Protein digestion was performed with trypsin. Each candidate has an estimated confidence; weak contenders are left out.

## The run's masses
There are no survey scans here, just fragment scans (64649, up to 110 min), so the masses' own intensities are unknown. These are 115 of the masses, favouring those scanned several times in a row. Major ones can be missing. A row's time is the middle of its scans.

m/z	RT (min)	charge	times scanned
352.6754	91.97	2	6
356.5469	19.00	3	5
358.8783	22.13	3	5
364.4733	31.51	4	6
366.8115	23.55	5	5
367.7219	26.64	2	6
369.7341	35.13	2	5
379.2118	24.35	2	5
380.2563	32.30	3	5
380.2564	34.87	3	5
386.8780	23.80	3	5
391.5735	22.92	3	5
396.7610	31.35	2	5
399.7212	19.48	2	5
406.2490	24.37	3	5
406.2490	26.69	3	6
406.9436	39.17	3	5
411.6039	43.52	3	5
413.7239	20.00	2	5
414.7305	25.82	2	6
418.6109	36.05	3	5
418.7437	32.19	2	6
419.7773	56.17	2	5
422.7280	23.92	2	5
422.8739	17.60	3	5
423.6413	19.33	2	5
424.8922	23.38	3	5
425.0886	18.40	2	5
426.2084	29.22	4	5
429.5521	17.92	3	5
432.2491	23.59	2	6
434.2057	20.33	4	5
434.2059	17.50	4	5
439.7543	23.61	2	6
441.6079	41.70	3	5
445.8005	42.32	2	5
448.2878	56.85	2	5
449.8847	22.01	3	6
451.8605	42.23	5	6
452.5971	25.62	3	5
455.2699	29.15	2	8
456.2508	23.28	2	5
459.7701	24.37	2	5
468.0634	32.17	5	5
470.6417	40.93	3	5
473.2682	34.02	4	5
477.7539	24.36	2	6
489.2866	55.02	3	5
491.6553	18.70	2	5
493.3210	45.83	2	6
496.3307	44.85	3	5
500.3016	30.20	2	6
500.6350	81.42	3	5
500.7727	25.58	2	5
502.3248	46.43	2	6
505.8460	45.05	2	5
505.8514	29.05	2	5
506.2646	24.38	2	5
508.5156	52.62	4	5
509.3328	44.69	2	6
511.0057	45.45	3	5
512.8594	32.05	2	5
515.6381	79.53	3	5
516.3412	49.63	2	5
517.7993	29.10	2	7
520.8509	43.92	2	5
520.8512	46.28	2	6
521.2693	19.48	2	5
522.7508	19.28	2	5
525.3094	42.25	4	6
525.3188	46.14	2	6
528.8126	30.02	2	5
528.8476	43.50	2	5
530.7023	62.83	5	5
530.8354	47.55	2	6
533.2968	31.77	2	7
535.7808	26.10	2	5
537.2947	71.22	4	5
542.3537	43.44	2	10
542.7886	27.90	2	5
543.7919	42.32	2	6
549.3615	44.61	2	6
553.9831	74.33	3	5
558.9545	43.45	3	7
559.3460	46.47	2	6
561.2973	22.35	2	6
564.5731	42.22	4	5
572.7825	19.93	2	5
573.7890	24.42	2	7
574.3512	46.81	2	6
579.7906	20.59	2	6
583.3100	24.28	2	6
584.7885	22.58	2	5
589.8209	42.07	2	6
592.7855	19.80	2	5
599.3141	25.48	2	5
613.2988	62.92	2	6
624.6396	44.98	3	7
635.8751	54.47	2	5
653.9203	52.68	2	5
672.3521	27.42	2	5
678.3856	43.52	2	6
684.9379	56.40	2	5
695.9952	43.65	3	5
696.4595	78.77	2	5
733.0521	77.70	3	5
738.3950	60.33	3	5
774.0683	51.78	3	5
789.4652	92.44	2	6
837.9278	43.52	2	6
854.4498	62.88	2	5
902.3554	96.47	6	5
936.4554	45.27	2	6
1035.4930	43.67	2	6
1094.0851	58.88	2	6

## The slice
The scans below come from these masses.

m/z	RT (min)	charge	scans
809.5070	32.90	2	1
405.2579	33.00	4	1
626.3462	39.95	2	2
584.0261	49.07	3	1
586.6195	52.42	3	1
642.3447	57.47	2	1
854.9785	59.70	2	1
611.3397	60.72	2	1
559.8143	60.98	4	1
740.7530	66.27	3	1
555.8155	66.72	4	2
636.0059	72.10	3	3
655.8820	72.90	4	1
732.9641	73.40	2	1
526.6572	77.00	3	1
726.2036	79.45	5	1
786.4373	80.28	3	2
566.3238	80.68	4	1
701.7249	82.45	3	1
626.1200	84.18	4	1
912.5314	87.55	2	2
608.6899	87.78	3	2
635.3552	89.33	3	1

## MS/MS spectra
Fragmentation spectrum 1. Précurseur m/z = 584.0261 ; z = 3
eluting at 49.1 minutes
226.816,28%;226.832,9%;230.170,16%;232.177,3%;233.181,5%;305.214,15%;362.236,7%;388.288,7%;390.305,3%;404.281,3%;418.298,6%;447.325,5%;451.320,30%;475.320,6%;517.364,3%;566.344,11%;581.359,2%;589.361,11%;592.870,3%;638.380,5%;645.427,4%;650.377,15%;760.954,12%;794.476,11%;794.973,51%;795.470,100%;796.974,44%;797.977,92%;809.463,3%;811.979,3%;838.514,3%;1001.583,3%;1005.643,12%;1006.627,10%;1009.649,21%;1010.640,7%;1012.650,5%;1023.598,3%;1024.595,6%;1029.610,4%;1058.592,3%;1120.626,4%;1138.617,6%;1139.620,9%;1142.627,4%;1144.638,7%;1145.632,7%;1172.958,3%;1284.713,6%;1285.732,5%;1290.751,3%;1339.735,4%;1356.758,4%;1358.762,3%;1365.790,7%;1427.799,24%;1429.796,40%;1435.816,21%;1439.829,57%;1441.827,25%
Call: [+304.2071]-GLNYK[+304.2071]DK[+304.2071] - 90%
Marked peaks: y1 +K[+304.2071] (451.320), y2 +D (566.344), y4^2+ +YK[+304.2071] (581.359), y5^2+ +N (638.380), b1 +[+304.2071]-G (362.236), b2 +L (475.320), b3 +N (589.361), b5^2+ +YK[+304.2071] (592.870), b6^2+ +D (650.377), a2 (447.325), cleaved tag (305.214)

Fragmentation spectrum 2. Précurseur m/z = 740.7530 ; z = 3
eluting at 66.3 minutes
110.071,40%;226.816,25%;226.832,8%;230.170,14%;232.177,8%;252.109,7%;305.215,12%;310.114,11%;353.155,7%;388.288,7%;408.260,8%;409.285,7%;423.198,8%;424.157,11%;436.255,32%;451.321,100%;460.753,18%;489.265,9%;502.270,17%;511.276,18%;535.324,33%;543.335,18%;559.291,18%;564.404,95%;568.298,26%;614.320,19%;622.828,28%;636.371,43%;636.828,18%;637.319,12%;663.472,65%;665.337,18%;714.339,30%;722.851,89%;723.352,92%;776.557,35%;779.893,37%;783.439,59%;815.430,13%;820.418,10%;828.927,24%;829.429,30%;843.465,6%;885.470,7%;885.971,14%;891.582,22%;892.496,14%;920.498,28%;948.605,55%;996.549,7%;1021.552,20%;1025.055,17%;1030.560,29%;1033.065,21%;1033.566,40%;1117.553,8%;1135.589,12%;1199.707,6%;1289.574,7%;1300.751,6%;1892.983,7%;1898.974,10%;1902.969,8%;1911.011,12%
Call: [+304.2071]-MVTFHTNHGDIVIK[+304.2071] - 99%
Marked peaks: y1 +K[+304.2071] (451.321), y2 +I (564.404), y3 +V (663.472), y4 +I (776.557), y5 +D (891.582), y6 +G (948.605), y7^2+ +H (543.335), y8 +N (1199.707), y9 +T (1300.751), y12^2+ +TFH (843.465), b1 +[+304.2071]-M (436.255), b2 +V (535.324), b3 +T (636.371), b4 +F (783.439), b5 +H (920.498), b5^2+ (460.753), b6 +T (1021.552), b6^2+ (511.276), b7 +N (1135.589), b7^2+ (568.298), b8^2+ +H (636.828), b9^2+ +G (665.337), b10^2+ +D (722.851), b12^2+ +IV (828.927), b13^2+ +I (885.470), b6-18^2+ (502.270), b7-18^2+ (559.291), b10-17^2+ (714.339), b12-17^2+ (820.418), a1 (408.260), int. NH (252.109), int. HGD (310.114), int. HTN (353.155), int. HGDI (423.198), int. NHGD (424.157), H immonium (110.071), cleaved tag (305.215), b10^2+ 13C (723.352), b12^2+ 13C (829.429), b13^2+ 13C (885.971)

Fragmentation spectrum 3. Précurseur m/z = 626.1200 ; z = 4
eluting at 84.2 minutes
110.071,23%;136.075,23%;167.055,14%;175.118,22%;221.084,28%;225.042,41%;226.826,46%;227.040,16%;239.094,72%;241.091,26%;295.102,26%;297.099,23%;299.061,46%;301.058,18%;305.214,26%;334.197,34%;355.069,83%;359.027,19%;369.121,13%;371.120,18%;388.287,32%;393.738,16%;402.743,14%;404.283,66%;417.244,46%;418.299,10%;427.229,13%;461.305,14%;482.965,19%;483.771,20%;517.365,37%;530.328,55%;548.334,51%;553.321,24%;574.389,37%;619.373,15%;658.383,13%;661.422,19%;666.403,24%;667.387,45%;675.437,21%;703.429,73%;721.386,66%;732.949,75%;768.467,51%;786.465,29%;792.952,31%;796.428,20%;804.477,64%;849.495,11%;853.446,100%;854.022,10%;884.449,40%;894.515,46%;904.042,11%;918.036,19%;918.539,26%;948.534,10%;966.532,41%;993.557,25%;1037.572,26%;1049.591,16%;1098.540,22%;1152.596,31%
Call: [+304.2071]-VLGETIK[+304.2071]DALGEHILER - 99%
Marked peaks: y1 +R (175.118), y3 +LE (417.244), y4 +I (530.328), y5 +H (667.387), y5^2+ (334.197), y6 +E (796.428), y7 +G (853.446), y7^2+ (427.229), y8 +L (966.532), y8^2+ (483.771), y9 +A (1037.572), y10 +D (1152.596), y11^2+ +K[+304.2071] (792.952), y12^2+ +I (849.495), y16^2+ (1049.591), b1 +[+304.2071]-V (404.283), b2 +L (517.365), b3 +G (574.389), b4 +E (703.429), b5 +T (804.477), b7^2+ +IK[+304.2071] (675.437), b8^2+ +D (732.949), b9^2+ +A (768.467), b12^2+ +LGE (918.036), b5-18 (786.465), int. K[+304.2071]D (548.334), int. K[+304.2071]DA (619.373), int. IK[+304.2071]D (661.422), H immonium (110.071), cleaved tag (305.214), b12^2+ 13C (918.539)
Looks chimeric with: [+304.2071]-LGMDYVDILQIHR, 3+, precursor 626.35. Ions: y4 (553.321), y5 (666.403), b4 (721.386), b5 (884.449), y7 (894.515), b7 (1098.540)

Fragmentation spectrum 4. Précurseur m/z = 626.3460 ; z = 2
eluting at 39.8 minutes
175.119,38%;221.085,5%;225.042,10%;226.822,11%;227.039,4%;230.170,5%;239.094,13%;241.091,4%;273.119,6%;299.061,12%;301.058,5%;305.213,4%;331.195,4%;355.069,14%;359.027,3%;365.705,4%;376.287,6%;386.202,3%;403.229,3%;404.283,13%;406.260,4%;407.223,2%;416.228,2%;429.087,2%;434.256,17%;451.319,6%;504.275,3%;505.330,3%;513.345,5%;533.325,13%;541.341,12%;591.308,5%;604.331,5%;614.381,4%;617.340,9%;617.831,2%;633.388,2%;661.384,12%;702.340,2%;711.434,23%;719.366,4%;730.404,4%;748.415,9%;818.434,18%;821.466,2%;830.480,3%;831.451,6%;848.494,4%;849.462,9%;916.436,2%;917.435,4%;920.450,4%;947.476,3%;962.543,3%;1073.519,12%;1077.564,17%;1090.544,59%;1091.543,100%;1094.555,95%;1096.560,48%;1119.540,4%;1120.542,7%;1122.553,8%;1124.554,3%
Call: [+304.2071]-EVQSTLDR - 99%
Marked peaks: y1 +R (175.119), y3 +LD (403.229), y4 +T (504.275), y5 +S (591.308), y6 +Q (719.366), y7 +V (818.434), b1 +[+304.2071]-E (434.256), b2 +V (533.325), b3 +Q (661.384), b4 +S (748.415), b5 +T (849.462), b6 +L (962.543), b7 +D (1077.564), y2-17 (273.119), y3-17 (386.202), y6-17 (702.340), b4-18 (730.404), b5-18 (831.451), a1 (406.260), a2 (505.330), a3 (633.388), a5 (821.466), precursor-18^2+ (617.340), precursor-17^2+ (617.831), cleaved tag (305.213)

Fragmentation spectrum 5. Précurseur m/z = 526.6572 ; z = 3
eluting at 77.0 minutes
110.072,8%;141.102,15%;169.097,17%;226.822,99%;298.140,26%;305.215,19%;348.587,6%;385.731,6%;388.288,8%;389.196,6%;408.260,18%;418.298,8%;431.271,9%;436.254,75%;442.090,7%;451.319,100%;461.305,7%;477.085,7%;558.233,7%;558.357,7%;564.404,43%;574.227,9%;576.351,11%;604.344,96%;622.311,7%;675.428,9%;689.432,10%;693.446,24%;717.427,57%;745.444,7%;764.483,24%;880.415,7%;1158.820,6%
Call: [+304.2071]-MPALPAELK[+304.2071] - 99%
Marked peaks: y1 +K[+304.2071] (451.319), y2 +L (564.404), y3 +E (693.446), y4 +A (764.483), y5^2+ +P (431.271), b1 +[+304.2071]-M (436.254), b3 +PA (604.344), b4 +L (717.427), y3-18 (675.428), a1 (408.260), a3 (576.351), a4 (689.432), int. PA-28 (141.102), int. PA (169.097), int. PAE (298.140), cleaved tag (305.215)

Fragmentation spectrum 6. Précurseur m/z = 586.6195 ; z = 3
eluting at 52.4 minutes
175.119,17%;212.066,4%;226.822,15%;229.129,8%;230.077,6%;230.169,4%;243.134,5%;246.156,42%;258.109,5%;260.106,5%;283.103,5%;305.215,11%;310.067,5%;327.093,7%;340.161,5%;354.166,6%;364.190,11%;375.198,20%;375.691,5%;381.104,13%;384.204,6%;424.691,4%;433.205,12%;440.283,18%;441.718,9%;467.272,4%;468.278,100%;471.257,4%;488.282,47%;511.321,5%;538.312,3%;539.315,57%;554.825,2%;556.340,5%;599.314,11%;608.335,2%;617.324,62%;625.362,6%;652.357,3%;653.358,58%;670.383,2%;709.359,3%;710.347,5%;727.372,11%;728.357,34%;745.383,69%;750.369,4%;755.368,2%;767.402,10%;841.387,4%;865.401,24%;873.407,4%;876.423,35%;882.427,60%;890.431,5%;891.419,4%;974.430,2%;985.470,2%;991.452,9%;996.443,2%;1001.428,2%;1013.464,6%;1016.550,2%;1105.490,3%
Call: [+304.2071]-YANNDMQELEAR - 99%
Marked peaks: y1 +R (175.119), y2 +A (246.156), y3 +E (375.198), y4 +L (488.282), y5 +E (617.324), y6 +Q (745.383), y7 +M (876.423), y8 +D (991.452), y9 +N (1105.490), b1 +[+304.2071]-Y (468.278), b2 +A (539.315), b3 +N (653.358), b4 +N (767.402), b5 +D (882.427), b6 +M (1013.464), y2-17 (229.129), y4-17 (471.257), y5-18 (599.314), y6-18 (727.372), y6-17 (728.357), y6-18^2+ (364.190), y8-17 (974.430), b4-17 (750.369), b5-17 (865.401), b6-17 (996.443), a1 (440.283), a2 (511.321), a3 (625.362), a6 (985.470), int. ND (230.077), int. EL (243.134), int. QE (258.109), int. MQ (260.106), cleaved tag (305.215)

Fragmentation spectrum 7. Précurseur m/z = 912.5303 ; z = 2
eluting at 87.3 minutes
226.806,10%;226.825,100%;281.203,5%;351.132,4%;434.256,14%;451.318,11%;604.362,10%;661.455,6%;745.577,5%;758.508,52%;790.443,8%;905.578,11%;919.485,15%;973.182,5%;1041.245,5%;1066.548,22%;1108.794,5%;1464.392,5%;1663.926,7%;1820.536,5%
Call: [+304.2071]-ELGWEFPPLK[+304.2071] - 99%
Marked peaks: y1 +K[+304.2071] (451.318), y3 +PL (661.455), y4 +P (758.508), y5 +F (905.578), b1 +[+304.2071]-E (434.256), b3 +LG (604.362), b4 +W (790.443), b5 +E (919.485), b6 +F (1066.548)

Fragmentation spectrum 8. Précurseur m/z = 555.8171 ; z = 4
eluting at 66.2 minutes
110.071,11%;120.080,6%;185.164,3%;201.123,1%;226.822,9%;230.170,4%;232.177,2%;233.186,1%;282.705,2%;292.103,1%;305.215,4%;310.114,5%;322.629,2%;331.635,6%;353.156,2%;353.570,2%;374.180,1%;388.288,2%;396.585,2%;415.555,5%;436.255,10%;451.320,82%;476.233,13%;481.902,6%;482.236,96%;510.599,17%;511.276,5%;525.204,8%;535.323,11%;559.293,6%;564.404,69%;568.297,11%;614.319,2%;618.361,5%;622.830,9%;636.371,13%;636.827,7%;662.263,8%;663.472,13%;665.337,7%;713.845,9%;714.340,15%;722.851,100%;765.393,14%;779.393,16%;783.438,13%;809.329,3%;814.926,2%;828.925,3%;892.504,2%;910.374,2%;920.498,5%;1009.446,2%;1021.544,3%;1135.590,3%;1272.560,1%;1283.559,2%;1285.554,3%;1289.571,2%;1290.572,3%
Same neutral mass as scan 2, at another charge and at about the same time. Shared peaks include scan 2's b7^2+, b8^2+, b9^2+, b10^2+, b12^2+, y1, y2 and y3.
Call: [+304.2071]-MVTFHTNHGDIVIK[+304.2071] - 99%
Marked peaks: y1 +K[+304.2071] (451.320), y2 +I (564.404), y2^2+ (282.705), y3 +V (663.472), b1 +[+304.2071]-M (436.255), b2 +V (535.323), b3 +T (636.371), b4 +F (783.438), b5 +H (920.498), b6 +T (1021.544), b6^2+ (511.276), b7 +N (1135.590), b7^2+ (568.297), b8^2+ +H (636.827), b9^2+ +G (665.337), b10^2+ +D (722.851), b10^3+ (482.236), b11^2+ +I (779.393), b12^2+ +V (828.925), b3-18 (618.361), b7-18^2+ (559.293), b10-18^2+ (713.845), b10-17^2+ (714.340), a5 (892.504), int. VT (201.123), int. HGD (310.114), int. HTN (353.156), H immonium (110.071), F immonium (120.080), cleaved tag (305.215)

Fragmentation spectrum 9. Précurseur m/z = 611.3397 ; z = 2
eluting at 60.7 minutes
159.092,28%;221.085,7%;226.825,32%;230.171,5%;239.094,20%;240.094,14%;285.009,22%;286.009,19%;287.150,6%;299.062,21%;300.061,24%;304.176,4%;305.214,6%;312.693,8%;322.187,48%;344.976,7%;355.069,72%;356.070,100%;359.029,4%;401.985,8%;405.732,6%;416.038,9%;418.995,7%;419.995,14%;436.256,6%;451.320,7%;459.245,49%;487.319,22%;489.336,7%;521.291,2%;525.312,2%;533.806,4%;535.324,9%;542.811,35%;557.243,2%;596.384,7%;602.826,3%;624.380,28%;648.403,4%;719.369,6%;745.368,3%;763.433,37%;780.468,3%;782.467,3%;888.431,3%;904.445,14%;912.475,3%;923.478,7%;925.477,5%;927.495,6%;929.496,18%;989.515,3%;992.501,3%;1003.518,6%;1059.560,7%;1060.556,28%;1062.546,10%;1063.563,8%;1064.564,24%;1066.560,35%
Call: [+304.2071]-MVIDFRH - 90%
Marked peaks: y3 +FRH (459.245), b1 +[+304.2071]-M (436.256), b2 +V (535.324), b3 +I (648.403), b4 +D (763.433), b6^2+ +FR (533.806), y4-17 (557.243), precursor-17^2+ (602.826), cleaved tag (305.214)

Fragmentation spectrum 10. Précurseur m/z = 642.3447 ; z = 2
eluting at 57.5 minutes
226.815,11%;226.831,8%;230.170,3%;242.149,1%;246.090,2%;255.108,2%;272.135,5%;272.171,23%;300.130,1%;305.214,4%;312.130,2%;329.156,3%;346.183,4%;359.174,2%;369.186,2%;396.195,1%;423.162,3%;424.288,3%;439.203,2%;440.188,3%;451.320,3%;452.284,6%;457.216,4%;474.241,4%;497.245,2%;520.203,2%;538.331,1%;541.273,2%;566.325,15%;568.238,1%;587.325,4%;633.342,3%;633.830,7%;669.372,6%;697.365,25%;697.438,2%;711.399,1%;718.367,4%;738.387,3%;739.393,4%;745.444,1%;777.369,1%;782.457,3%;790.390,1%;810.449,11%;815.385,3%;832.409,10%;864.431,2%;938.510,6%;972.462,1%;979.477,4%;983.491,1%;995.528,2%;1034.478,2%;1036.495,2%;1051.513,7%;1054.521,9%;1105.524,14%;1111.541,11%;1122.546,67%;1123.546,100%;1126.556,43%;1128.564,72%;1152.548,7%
Call: [+304.2071]-FNMIQGNR - 99%
Marked peaks: y3 +GNR (346.183), y4 +Q (474.241), y5 +I (587.325), y6 +M (718.367), y7 +N (832.409), b1 +[+304.2071]-F (452.284), b2 +N (566.325), b3 +M (697.365), b4 +I (810.449), b5 +Q (938.510), b6 +G (995.528), y2-17 (272.135), y3-17 (329.156), y4-17 (457.216), y7-17 (815.385), a1 (424.288), a2 (538.331), a3 (669.372), a4 (782.457), precursor-18^2+ (633.342), precursor-17^2+ (633.830), int. QGN (300.130), int. NMI (359.174), cleaved tag (305.214)

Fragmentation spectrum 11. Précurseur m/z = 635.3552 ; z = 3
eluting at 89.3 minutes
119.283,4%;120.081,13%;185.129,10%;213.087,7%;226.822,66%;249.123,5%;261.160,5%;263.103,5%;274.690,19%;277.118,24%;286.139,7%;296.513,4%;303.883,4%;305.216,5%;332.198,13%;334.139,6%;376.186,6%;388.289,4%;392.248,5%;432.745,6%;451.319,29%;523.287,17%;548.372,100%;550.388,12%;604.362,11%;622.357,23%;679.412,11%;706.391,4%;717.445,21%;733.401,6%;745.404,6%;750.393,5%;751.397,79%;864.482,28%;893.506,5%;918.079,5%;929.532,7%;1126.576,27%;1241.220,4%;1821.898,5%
Call: [+304.2071]-SMVELFDVMPK[+304.2071] - 99%
Marked peaks: y1 +K[+304.2071] (451.319), y2 +P (548.372), y2^2+ (274.690), y3 +M (679.412), y5 +DV (893.506), b1 +[+304.2071]-S (392.248), b2 +M (523.287), b3 +V (622.357), b4 +E (751.397), b5 +L (864.482), b7 +FD (1126.576), int. LF (261.160), int. FD (263.103), int. LFD (376.186), F immonium (120.081), cleaved tag (305.216)

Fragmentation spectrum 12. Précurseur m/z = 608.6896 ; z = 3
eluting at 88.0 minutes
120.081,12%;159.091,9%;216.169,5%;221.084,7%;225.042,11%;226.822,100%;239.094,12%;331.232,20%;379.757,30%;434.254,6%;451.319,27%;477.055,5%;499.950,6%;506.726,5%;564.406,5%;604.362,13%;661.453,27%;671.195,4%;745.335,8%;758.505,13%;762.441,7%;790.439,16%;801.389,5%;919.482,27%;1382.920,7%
Same neutral mass as scan 7, at another charge. Shared peaks include that scan's b1, b3, b4, b5, y1, y3 and y4.
Call: [+304.2071]-ELGWEFPPLK[+304.2071] - 99%
Marked peaks: y1 +K[+304.2071] (451.319), y2 +L (564.406), y3 +P (661.453), y3^2+ (331.232), y4 +P (758.505), y4^2+ (379.757), b1 +[+304.2071]-E (434.254), b3 +LG (604.362), b4 +W (790.439), b5 +E (919.482), a4 (762.441), F immonium (120.081), W immonium (159.091)

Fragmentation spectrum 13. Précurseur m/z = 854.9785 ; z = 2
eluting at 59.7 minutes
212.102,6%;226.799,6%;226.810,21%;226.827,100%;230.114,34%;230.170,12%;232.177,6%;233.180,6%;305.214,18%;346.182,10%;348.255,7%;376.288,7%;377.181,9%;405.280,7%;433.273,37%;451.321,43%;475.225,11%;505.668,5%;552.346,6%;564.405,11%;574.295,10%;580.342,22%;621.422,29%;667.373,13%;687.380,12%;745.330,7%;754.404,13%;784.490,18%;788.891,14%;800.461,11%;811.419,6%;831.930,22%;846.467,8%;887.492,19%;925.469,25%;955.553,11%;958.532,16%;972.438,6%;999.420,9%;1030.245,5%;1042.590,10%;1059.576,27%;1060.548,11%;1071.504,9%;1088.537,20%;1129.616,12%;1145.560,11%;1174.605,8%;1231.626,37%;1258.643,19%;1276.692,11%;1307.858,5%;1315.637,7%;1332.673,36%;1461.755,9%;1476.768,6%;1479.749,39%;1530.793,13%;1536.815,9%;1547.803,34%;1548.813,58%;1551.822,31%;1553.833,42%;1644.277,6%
Call: [+304.2071]-QFSSGNYGLK[+304.2071] - 99%
Marked peaks: y1 +K[+304.2071] (451.321), y2 +L (564.405), y3 +G (621.422), y4 +Y (784.490), y6 +GN (955.553), y7 +S (1042.590), y8 +S (1129.616), y9 +F (1276.692), b1 +[+304.2071]-Q (433.273), b2 +F (580.342), b3 +S (667.373), b4 +S (754.404), b5 +G (811.419), b6 +N (925.469), b7 +Y (1088.537), b8 +G (1145.560), b9 +L (1258.643), b7-17 (1071.504), a1 (405.280), a2 (552.346), precursor-17^2+ (846.467), cleaved tag (305.214)

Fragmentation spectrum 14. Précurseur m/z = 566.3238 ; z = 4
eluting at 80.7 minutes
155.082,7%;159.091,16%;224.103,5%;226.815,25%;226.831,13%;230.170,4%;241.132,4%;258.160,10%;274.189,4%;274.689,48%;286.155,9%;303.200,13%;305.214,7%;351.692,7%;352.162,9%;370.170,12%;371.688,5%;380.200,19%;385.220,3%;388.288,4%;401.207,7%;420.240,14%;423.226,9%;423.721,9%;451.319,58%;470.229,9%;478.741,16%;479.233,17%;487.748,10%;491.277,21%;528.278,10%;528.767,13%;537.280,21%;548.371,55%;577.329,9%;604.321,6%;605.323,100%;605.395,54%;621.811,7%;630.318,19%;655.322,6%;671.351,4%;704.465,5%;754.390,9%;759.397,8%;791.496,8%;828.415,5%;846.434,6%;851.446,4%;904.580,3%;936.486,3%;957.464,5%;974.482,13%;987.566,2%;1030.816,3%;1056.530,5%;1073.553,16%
Call: [+304.2071]-DANPGSQVWVLSVGPK[+304.2071] - 99%
Marked peaks: y1 +K[+304.2071] (451.319), y2 +P (548.371), y2^2+ (274.689), y3 +G (605.395), y3^2+ (303.200), y4 +V (704.465), y5 +S (791.496), y6 +L (904.580), b1 +[+304.2071]-D (420.240), b2 +A (491.277), b3 +N (605.323), b5 +PG (759.397), b6 +S (846.434), b7 +Q (974.482), b8 +V (1073.553), b6-18 (828.415), b7-17 (957.464), b8-17 (1056.530), a3 (577.329), int. PG (155.082), int. VW-28 (258.160), int. VW (286.155), int. PGSQ (370.170), int. VWV (385.220), int. PGSQVW (655.322), W immonium (159.091), cleaved tag (305.214)

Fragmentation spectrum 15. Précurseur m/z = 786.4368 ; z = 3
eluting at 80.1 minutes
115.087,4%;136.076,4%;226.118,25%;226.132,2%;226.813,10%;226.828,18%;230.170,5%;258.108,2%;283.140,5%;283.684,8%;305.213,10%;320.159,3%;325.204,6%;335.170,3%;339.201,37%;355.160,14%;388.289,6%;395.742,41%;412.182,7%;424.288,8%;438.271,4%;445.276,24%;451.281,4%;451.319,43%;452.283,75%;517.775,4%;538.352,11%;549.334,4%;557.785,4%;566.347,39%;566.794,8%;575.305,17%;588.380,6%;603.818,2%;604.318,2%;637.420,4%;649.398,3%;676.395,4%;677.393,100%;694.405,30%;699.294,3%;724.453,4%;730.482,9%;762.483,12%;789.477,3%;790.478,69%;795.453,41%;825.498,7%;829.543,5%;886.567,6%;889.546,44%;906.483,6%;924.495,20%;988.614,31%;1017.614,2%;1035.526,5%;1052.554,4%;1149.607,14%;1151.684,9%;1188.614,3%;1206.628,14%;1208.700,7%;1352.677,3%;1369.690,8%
Call: [+304.2071]-FPQIVVYGPQETQDK[+304.2071] - 99%
Marked peaks: y1 +K[+304.2071] (451.319), y2 +D (566.347), y3 +Q (694.405), y4 +T (795.453), y5 +E (924.495), y6 +Q (1052.554), y7 +P (1149.607), y7^2+ (575.305), y8 +G (1206.628), y8^2+ (603.818), y9 +Y (1369.690), b1 +[+304.2071]-F (452.283), b2 +P (549.334), b3 +Q (677.393), b4 +I (790.478), b5 +V (889.546), b6 +V (988.614), b7 +Y (1151.684), b8 +G (1208.700), y3-18 (676.395), y5-18 (906.483), y6-17 (1035.526), y6-18^2+ (517.775), y7-17^2+ (566.794), y8-18 (1188.614), a1 (424.288), a3 (649.398), a4 (762.483), int. PQ (226.118), int. QE (258.108), int. GPQ (283.140), int. VYG (320.159), int. PQI (339.201), int. PQE (355.160), int. GPQE (412.182), int. PQIV (438.271), int. PQETQD (699.294), Y immonium (136.076), cleaved tag (305.213), y8^2+ 13C (604.318)

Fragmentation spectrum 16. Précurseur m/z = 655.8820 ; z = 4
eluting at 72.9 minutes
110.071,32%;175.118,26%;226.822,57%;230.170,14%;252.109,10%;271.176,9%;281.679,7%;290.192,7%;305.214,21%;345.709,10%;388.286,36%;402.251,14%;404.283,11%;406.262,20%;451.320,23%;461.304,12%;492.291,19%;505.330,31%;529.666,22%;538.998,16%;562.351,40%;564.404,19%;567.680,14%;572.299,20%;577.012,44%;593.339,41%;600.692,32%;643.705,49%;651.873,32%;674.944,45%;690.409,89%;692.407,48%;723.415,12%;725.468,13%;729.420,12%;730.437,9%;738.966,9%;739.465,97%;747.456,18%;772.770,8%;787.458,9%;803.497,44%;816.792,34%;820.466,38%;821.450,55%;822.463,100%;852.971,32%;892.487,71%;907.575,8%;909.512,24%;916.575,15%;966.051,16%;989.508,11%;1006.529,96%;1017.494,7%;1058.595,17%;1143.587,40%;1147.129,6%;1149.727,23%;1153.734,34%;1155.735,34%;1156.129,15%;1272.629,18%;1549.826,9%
Call: [+304.2071]-TVGQLLK[+304.2071]EHNAEVTGFIR - 99%
Marked peaks: y1 +R (175.118), y4 +GFI (492.291), y5 +T (593.339), y6 +V (692.407), y7 +E (821.450), y8 +A (892.487), y9 +N (1006.529), y10 +H (1143.587), y10^2+ (572.299), y11 +E (1272.629), y12^2+ +K[+304.2071] (852.971), y13^2+ +L (909.512), y14^2+ +L (966.051), y16^2+ +GQ (1058.595), b1 +[+304.2071]-T (406.262), b2 +V (505.330), b3 +G (562.351), b4 +Q (690.409), b5 +L (803.497), b6 +L (916.575), b7^2+ +K[+304.2071] (674.944), b8^2+ +E (739.465), b9^3+ +H (538.998), b10^3+ +N (577.012), b11^3+ +A (600.692), b12^3+ +E (643.705), b15^3+ +VTG (729.420), y2-17 (271.176), y9-17 (989.508), int. HN (252.109), H immonium (110.071), cleaved tag (305.214)

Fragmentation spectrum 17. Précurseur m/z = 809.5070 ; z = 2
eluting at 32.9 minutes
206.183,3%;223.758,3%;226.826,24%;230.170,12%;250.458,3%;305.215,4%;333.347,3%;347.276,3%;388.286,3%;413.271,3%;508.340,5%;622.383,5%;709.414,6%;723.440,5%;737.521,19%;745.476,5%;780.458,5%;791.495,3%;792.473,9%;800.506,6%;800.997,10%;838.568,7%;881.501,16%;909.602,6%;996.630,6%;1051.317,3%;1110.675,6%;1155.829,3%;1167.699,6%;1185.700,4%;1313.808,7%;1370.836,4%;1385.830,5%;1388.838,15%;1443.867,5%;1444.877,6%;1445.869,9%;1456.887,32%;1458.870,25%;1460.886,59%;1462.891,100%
Call: [+304.2071]-K[+304.2071]TASNGK[+304.2071] - 99%
Marked peaks: y2 +GK[+304.2071] (508.340), y3 +N (622.383), y4 +S (709.414), y5 +A (780.458), y6 +T (881.501), b1 +[+304.2071]-K[+304.2071] (737.521), b2 +T (838.568), b3 +A (909.602), b4 +S (996.630), b5 +N (1110.675), b6 +G (1167.699), precursor-18^2+ (800.506), precursor-17^2+ (800.997), cleaved tag (305.215)

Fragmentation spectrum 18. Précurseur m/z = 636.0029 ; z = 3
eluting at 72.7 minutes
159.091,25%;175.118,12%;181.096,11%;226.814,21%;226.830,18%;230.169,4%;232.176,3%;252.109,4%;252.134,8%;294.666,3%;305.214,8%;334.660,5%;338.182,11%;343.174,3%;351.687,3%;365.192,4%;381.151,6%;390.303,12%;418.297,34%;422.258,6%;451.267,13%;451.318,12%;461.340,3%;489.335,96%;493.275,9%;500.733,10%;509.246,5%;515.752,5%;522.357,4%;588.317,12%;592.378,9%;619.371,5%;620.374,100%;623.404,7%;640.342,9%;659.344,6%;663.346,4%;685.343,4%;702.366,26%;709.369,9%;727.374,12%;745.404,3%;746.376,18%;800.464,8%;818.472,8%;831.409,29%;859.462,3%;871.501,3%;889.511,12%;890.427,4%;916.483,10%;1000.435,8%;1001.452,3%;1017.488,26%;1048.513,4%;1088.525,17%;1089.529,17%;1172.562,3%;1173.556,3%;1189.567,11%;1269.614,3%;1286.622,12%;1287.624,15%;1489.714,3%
Call: [+304.2071]-IAMPTAWENHIYR - 99%
Marked peaks: y1 +R (175.118), y2 +Y (338.182), y3 +I (451.267), y4^2+ +H (294.666), y5 +N (702.366), y5^2+ (351.687), y6 +E (831.409), y7 +W (1017.488), y7^2+ (509.246), y8 +A (1088.525), y9 +T (1189.567), y10 +P (1286.622), b1 +[+304.2071]-I (418.297), b2 +A (489.335), b3 +M (620.374), b5 +PT (818.472), b6 +A (889.511), y5-17 (685.343), y5-17^2+ (343.174), y7-17^2+ (500.733), b5-18 (800.464), b6-18 (871.501), a1 (390.303), a2 (461.340), a3 (592.378), int. NH (252.109), int. NHI (365.192), int. ENH (381.151), W immonium (159.091), cleaved tag (305.214), y8 13C (1089.529), y10 13C (1287.624)
Looks chimeric with: [+304.2071]-GMFSYTGLSAAQVDR, 3+, precursor 636.33. Ions: b2 (493.275), b3 (640.342), y6 (659.344), b4 (727.374), y7 (746.376), y8 (859.462), y9 (916.483), b7 (1048.513)

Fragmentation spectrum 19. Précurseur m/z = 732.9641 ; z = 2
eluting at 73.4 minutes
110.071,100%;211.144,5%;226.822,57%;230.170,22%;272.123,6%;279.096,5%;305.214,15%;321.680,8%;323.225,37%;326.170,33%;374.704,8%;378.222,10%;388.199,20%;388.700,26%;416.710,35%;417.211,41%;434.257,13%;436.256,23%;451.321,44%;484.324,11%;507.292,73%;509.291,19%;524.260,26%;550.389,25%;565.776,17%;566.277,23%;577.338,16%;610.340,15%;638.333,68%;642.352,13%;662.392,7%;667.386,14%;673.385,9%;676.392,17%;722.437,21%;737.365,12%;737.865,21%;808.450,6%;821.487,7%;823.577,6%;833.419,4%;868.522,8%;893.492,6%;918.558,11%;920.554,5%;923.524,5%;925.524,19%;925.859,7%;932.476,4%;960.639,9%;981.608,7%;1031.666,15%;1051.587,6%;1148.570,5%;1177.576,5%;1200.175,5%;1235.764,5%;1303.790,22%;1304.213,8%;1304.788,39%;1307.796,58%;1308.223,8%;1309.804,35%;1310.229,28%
Call: [+304.2071]-EAHLLLPVIR - 90%
Marked peaks: y4 (484.324), y7 +LLL (823.577), y8 +H (960.639), y9 +A (1031.666), b1 +[+304.2071]-E (434.257), b3 +AH (642.352), b5 +LL (868.522), b6 +L (981.608), H immonium (110.071), cleaved tag (305.214)

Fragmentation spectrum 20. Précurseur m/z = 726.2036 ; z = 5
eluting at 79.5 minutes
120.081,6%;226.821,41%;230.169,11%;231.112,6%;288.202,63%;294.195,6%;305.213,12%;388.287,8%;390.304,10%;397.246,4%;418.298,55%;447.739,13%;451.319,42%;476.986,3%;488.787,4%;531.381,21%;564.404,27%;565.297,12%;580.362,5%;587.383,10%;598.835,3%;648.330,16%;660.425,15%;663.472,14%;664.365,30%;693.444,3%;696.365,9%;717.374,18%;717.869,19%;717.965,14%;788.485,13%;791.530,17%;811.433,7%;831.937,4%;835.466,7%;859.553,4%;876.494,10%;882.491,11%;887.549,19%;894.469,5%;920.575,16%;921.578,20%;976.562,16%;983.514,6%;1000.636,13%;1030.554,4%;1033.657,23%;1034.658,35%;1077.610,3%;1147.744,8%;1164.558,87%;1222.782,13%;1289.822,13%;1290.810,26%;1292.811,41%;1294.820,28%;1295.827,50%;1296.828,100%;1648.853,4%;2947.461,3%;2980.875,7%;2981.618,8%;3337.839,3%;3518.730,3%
Call: no peptide assigned
A peptide near this m/z would explain some peaks: [+304.2071]-IIEQVLK[+304.2071], 2+, precursor 725.98. Ions: y1 (451.319), b2 (531.381), y2 (564.404), b3 (660.425), y3 (663.472), b4 (788.485), y4 (791.530), b5 (887.549), y5 (920.575), b6 (1000.636), y6 (1033.657)

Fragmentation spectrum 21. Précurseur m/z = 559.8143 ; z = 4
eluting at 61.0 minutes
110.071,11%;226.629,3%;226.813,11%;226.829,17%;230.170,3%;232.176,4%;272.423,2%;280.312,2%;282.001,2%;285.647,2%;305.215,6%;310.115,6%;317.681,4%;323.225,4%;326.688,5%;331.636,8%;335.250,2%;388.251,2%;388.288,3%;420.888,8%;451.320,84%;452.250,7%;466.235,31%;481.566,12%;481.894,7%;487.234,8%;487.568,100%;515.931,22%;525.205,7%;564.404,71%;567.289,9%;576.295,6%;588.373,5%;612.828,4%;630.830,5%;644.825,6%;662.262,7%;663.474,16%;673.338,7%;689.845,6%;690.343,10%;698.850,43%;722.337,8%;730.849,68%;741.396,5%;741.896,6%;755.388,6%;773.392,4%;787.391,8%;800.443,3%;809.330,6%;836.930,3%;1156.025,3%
Against scan 8, the neutral mass is about 15.99 Da heavier. Recurring here: that scan's y1, y2 and y3. Shifted by that mass, divided by the ion's charge: scan 8's b1 to 452.250, b7^2+ to 576.295, b8^2+ to 644.825, b9^2+ to 673.338, b10^2+ to 730.849.
Call: [+304.2071]-M[+15.9949]VTFHTNHGDIVIK[+304.2071] - 99%
Marked peaks: y1 +K[+304.2071] (451.320), y2 +I (564.404), y3 +V (663.474), b1 +[+304.2071]-M[+15.9949] (452.250), b7^2+ (576.295), b8^2+ +H (644.825), b9^2+ +G (673.338), b10^2+ +D (730.849), b10^3+ (487.568), b11^2+ +I (787.391), b12^2+ +V (836.930), b7-18^2+ (567.289), b10-17^2+ (722.337), int. HGD (310.115), H immonium (110.071), cleaved tag (305.215)

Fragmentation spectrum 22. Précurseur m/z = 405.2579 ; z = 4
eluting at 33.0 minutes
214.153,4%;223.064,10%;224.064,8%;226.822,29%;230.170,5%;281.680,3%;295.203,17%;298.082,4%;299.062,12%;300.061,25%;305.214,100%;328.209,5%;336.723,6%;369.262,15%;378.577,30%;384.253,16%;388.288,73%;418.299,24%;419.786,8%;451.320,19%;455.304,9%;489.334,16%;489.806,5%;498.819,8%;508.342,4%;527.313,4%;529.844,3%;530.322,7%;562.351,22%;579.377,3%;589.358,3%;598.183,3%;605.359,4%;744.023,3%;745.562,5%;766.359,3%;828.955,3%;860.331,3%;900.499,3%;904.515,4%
Call: [+304.2071]-K[+304.2071]TASNGK[+304.2071] - 90%
Marked peaks: y1 +K[+304.2071] (451.320), y2 +G (508.342), b1^2+ +[+304.2071]-K[+304.2071] (369.262), b2^2+ +T (419.786), b3^2+ +A (455.304), b4^2+ +S (498.819), y3-17 (605.359), cleaved tag (305.214)

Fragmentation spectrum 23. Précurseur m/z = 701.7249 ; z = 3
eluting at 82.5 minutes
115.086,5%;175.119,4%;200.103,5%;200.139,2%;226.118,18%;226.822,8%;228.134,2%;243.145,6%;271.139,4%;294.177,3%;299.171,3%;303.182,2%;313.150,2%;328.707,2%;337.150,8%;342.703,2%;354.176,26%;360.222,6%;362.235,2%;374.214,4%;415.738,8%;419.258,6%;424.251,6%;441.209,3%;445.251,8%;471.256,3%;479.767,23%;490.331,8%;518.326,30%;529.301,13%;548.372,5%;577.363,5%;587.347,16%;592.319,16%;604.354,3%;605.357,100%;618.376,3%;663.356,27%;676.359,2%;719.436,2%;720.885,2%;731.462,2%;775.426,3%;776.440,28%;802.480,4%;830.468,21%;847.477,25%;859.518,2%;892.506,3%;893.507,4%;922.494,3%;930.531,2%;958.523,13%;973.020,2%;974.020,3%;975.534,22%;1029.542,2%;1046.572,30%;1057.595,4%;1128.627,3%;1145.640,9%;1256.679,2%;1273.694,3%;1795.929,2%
Call: [+304.2071]-GGVSPQQVAQAIAFAQAR - 99%
Marked peaks: y1 +R (175.119), y3 +QA (374.214), y4 +A (445.251), y5 +F (592.319), y6 +A (663.356), y7 +I (776.440), y8 +A (847.477), y9 +Q (975.534), y10 +A (1046.572), y11 +V (1145.640), y12 +Q (1273.694), b1 +[+304.2071]-G (362.235), b2 +G (419.258), b3 +V (518.326), b4 +S (605.357), b6 +PQ (830.468), b7 +Q (958.523), b8 +V (1057.595), b9 +A (1128.627), b10 +Q (1256.679), y10-17 (1029.542), b4-18 (587.347), a3 (490.331), a4 (577.363), a7 (930.531), int. AQ (200.103), int. QV-28 (200.139), int. PQ (226.118), int. QV (228.134), int. AQA (271.139), int. QVA (299.171), int. SPQ (313.150), int. PQQ (354.176), int. SPQQ (441.209)

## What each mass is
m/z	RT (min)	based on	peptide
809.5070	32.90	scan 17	[+304.2071]-K[+304.2071]TASNGK[+304.2071]
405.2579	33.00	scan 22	[+304.2071]-K[+304.2071]TASNGK[+304.2071]
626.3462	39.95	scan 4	[+304.2071]-EVQSTLDR
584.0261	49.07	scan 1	[+304.2071]-GLNYK[+304.2071]DK[+304.2071]
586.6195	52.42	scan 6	[+304.2071]-YANNDMQELEAR
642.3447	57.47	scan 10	[+304.2071]-FNMIQGNR
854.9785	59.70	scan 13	[+304.2071]-QFSSGNYGLK[+304.2071]
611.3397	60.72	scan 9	[+304.2071]-MVIDFRH
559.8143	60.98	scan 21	[+304.2071]-M[+15.9949]VTFHTNHGDIVIK[+304.2071]
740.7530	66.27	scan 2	[+304.2071]-MVTFHTNHGDIVIK[+304.2071]
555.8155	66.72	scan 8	[+304.2071]-MVTFHTNHGDIVIK[+304.2071]
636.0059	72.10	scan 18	[+304.2071]-IAMPTAWENHIYR
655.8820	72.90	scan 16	[+304.2071]-TVGQLLK[+304.2071]EHNAEVTGFIR
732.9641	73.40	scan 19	[+304.2071]-EAHLLLPVIR
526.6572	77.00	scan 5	[+304.2071]-MPALPAELK[+304.2071]
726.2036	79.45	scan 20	unassigned
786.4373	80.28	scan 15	[+304.2071]-FPQIVVYGPQETQDK[+304.2071]
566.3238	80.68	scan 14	[+304.2071]-DANPGSQVWVLSVGPK[+304.2071]
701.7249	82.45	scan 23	[+304.2071]-GGVSPQQVAQAIAFAQAR
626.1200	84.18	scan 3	[+304.2071]-VLGETIK[+304.2071]DALGEHILER
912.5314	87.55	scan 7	[+304.2071]-ELGWEFPPLK[+304.2071]
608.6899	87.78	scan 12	[+304.2071]-ELGWEFPPLK[+304.2071]
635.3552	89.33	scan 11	[+304.2071]-SMVELFDVMPK[+304.2071]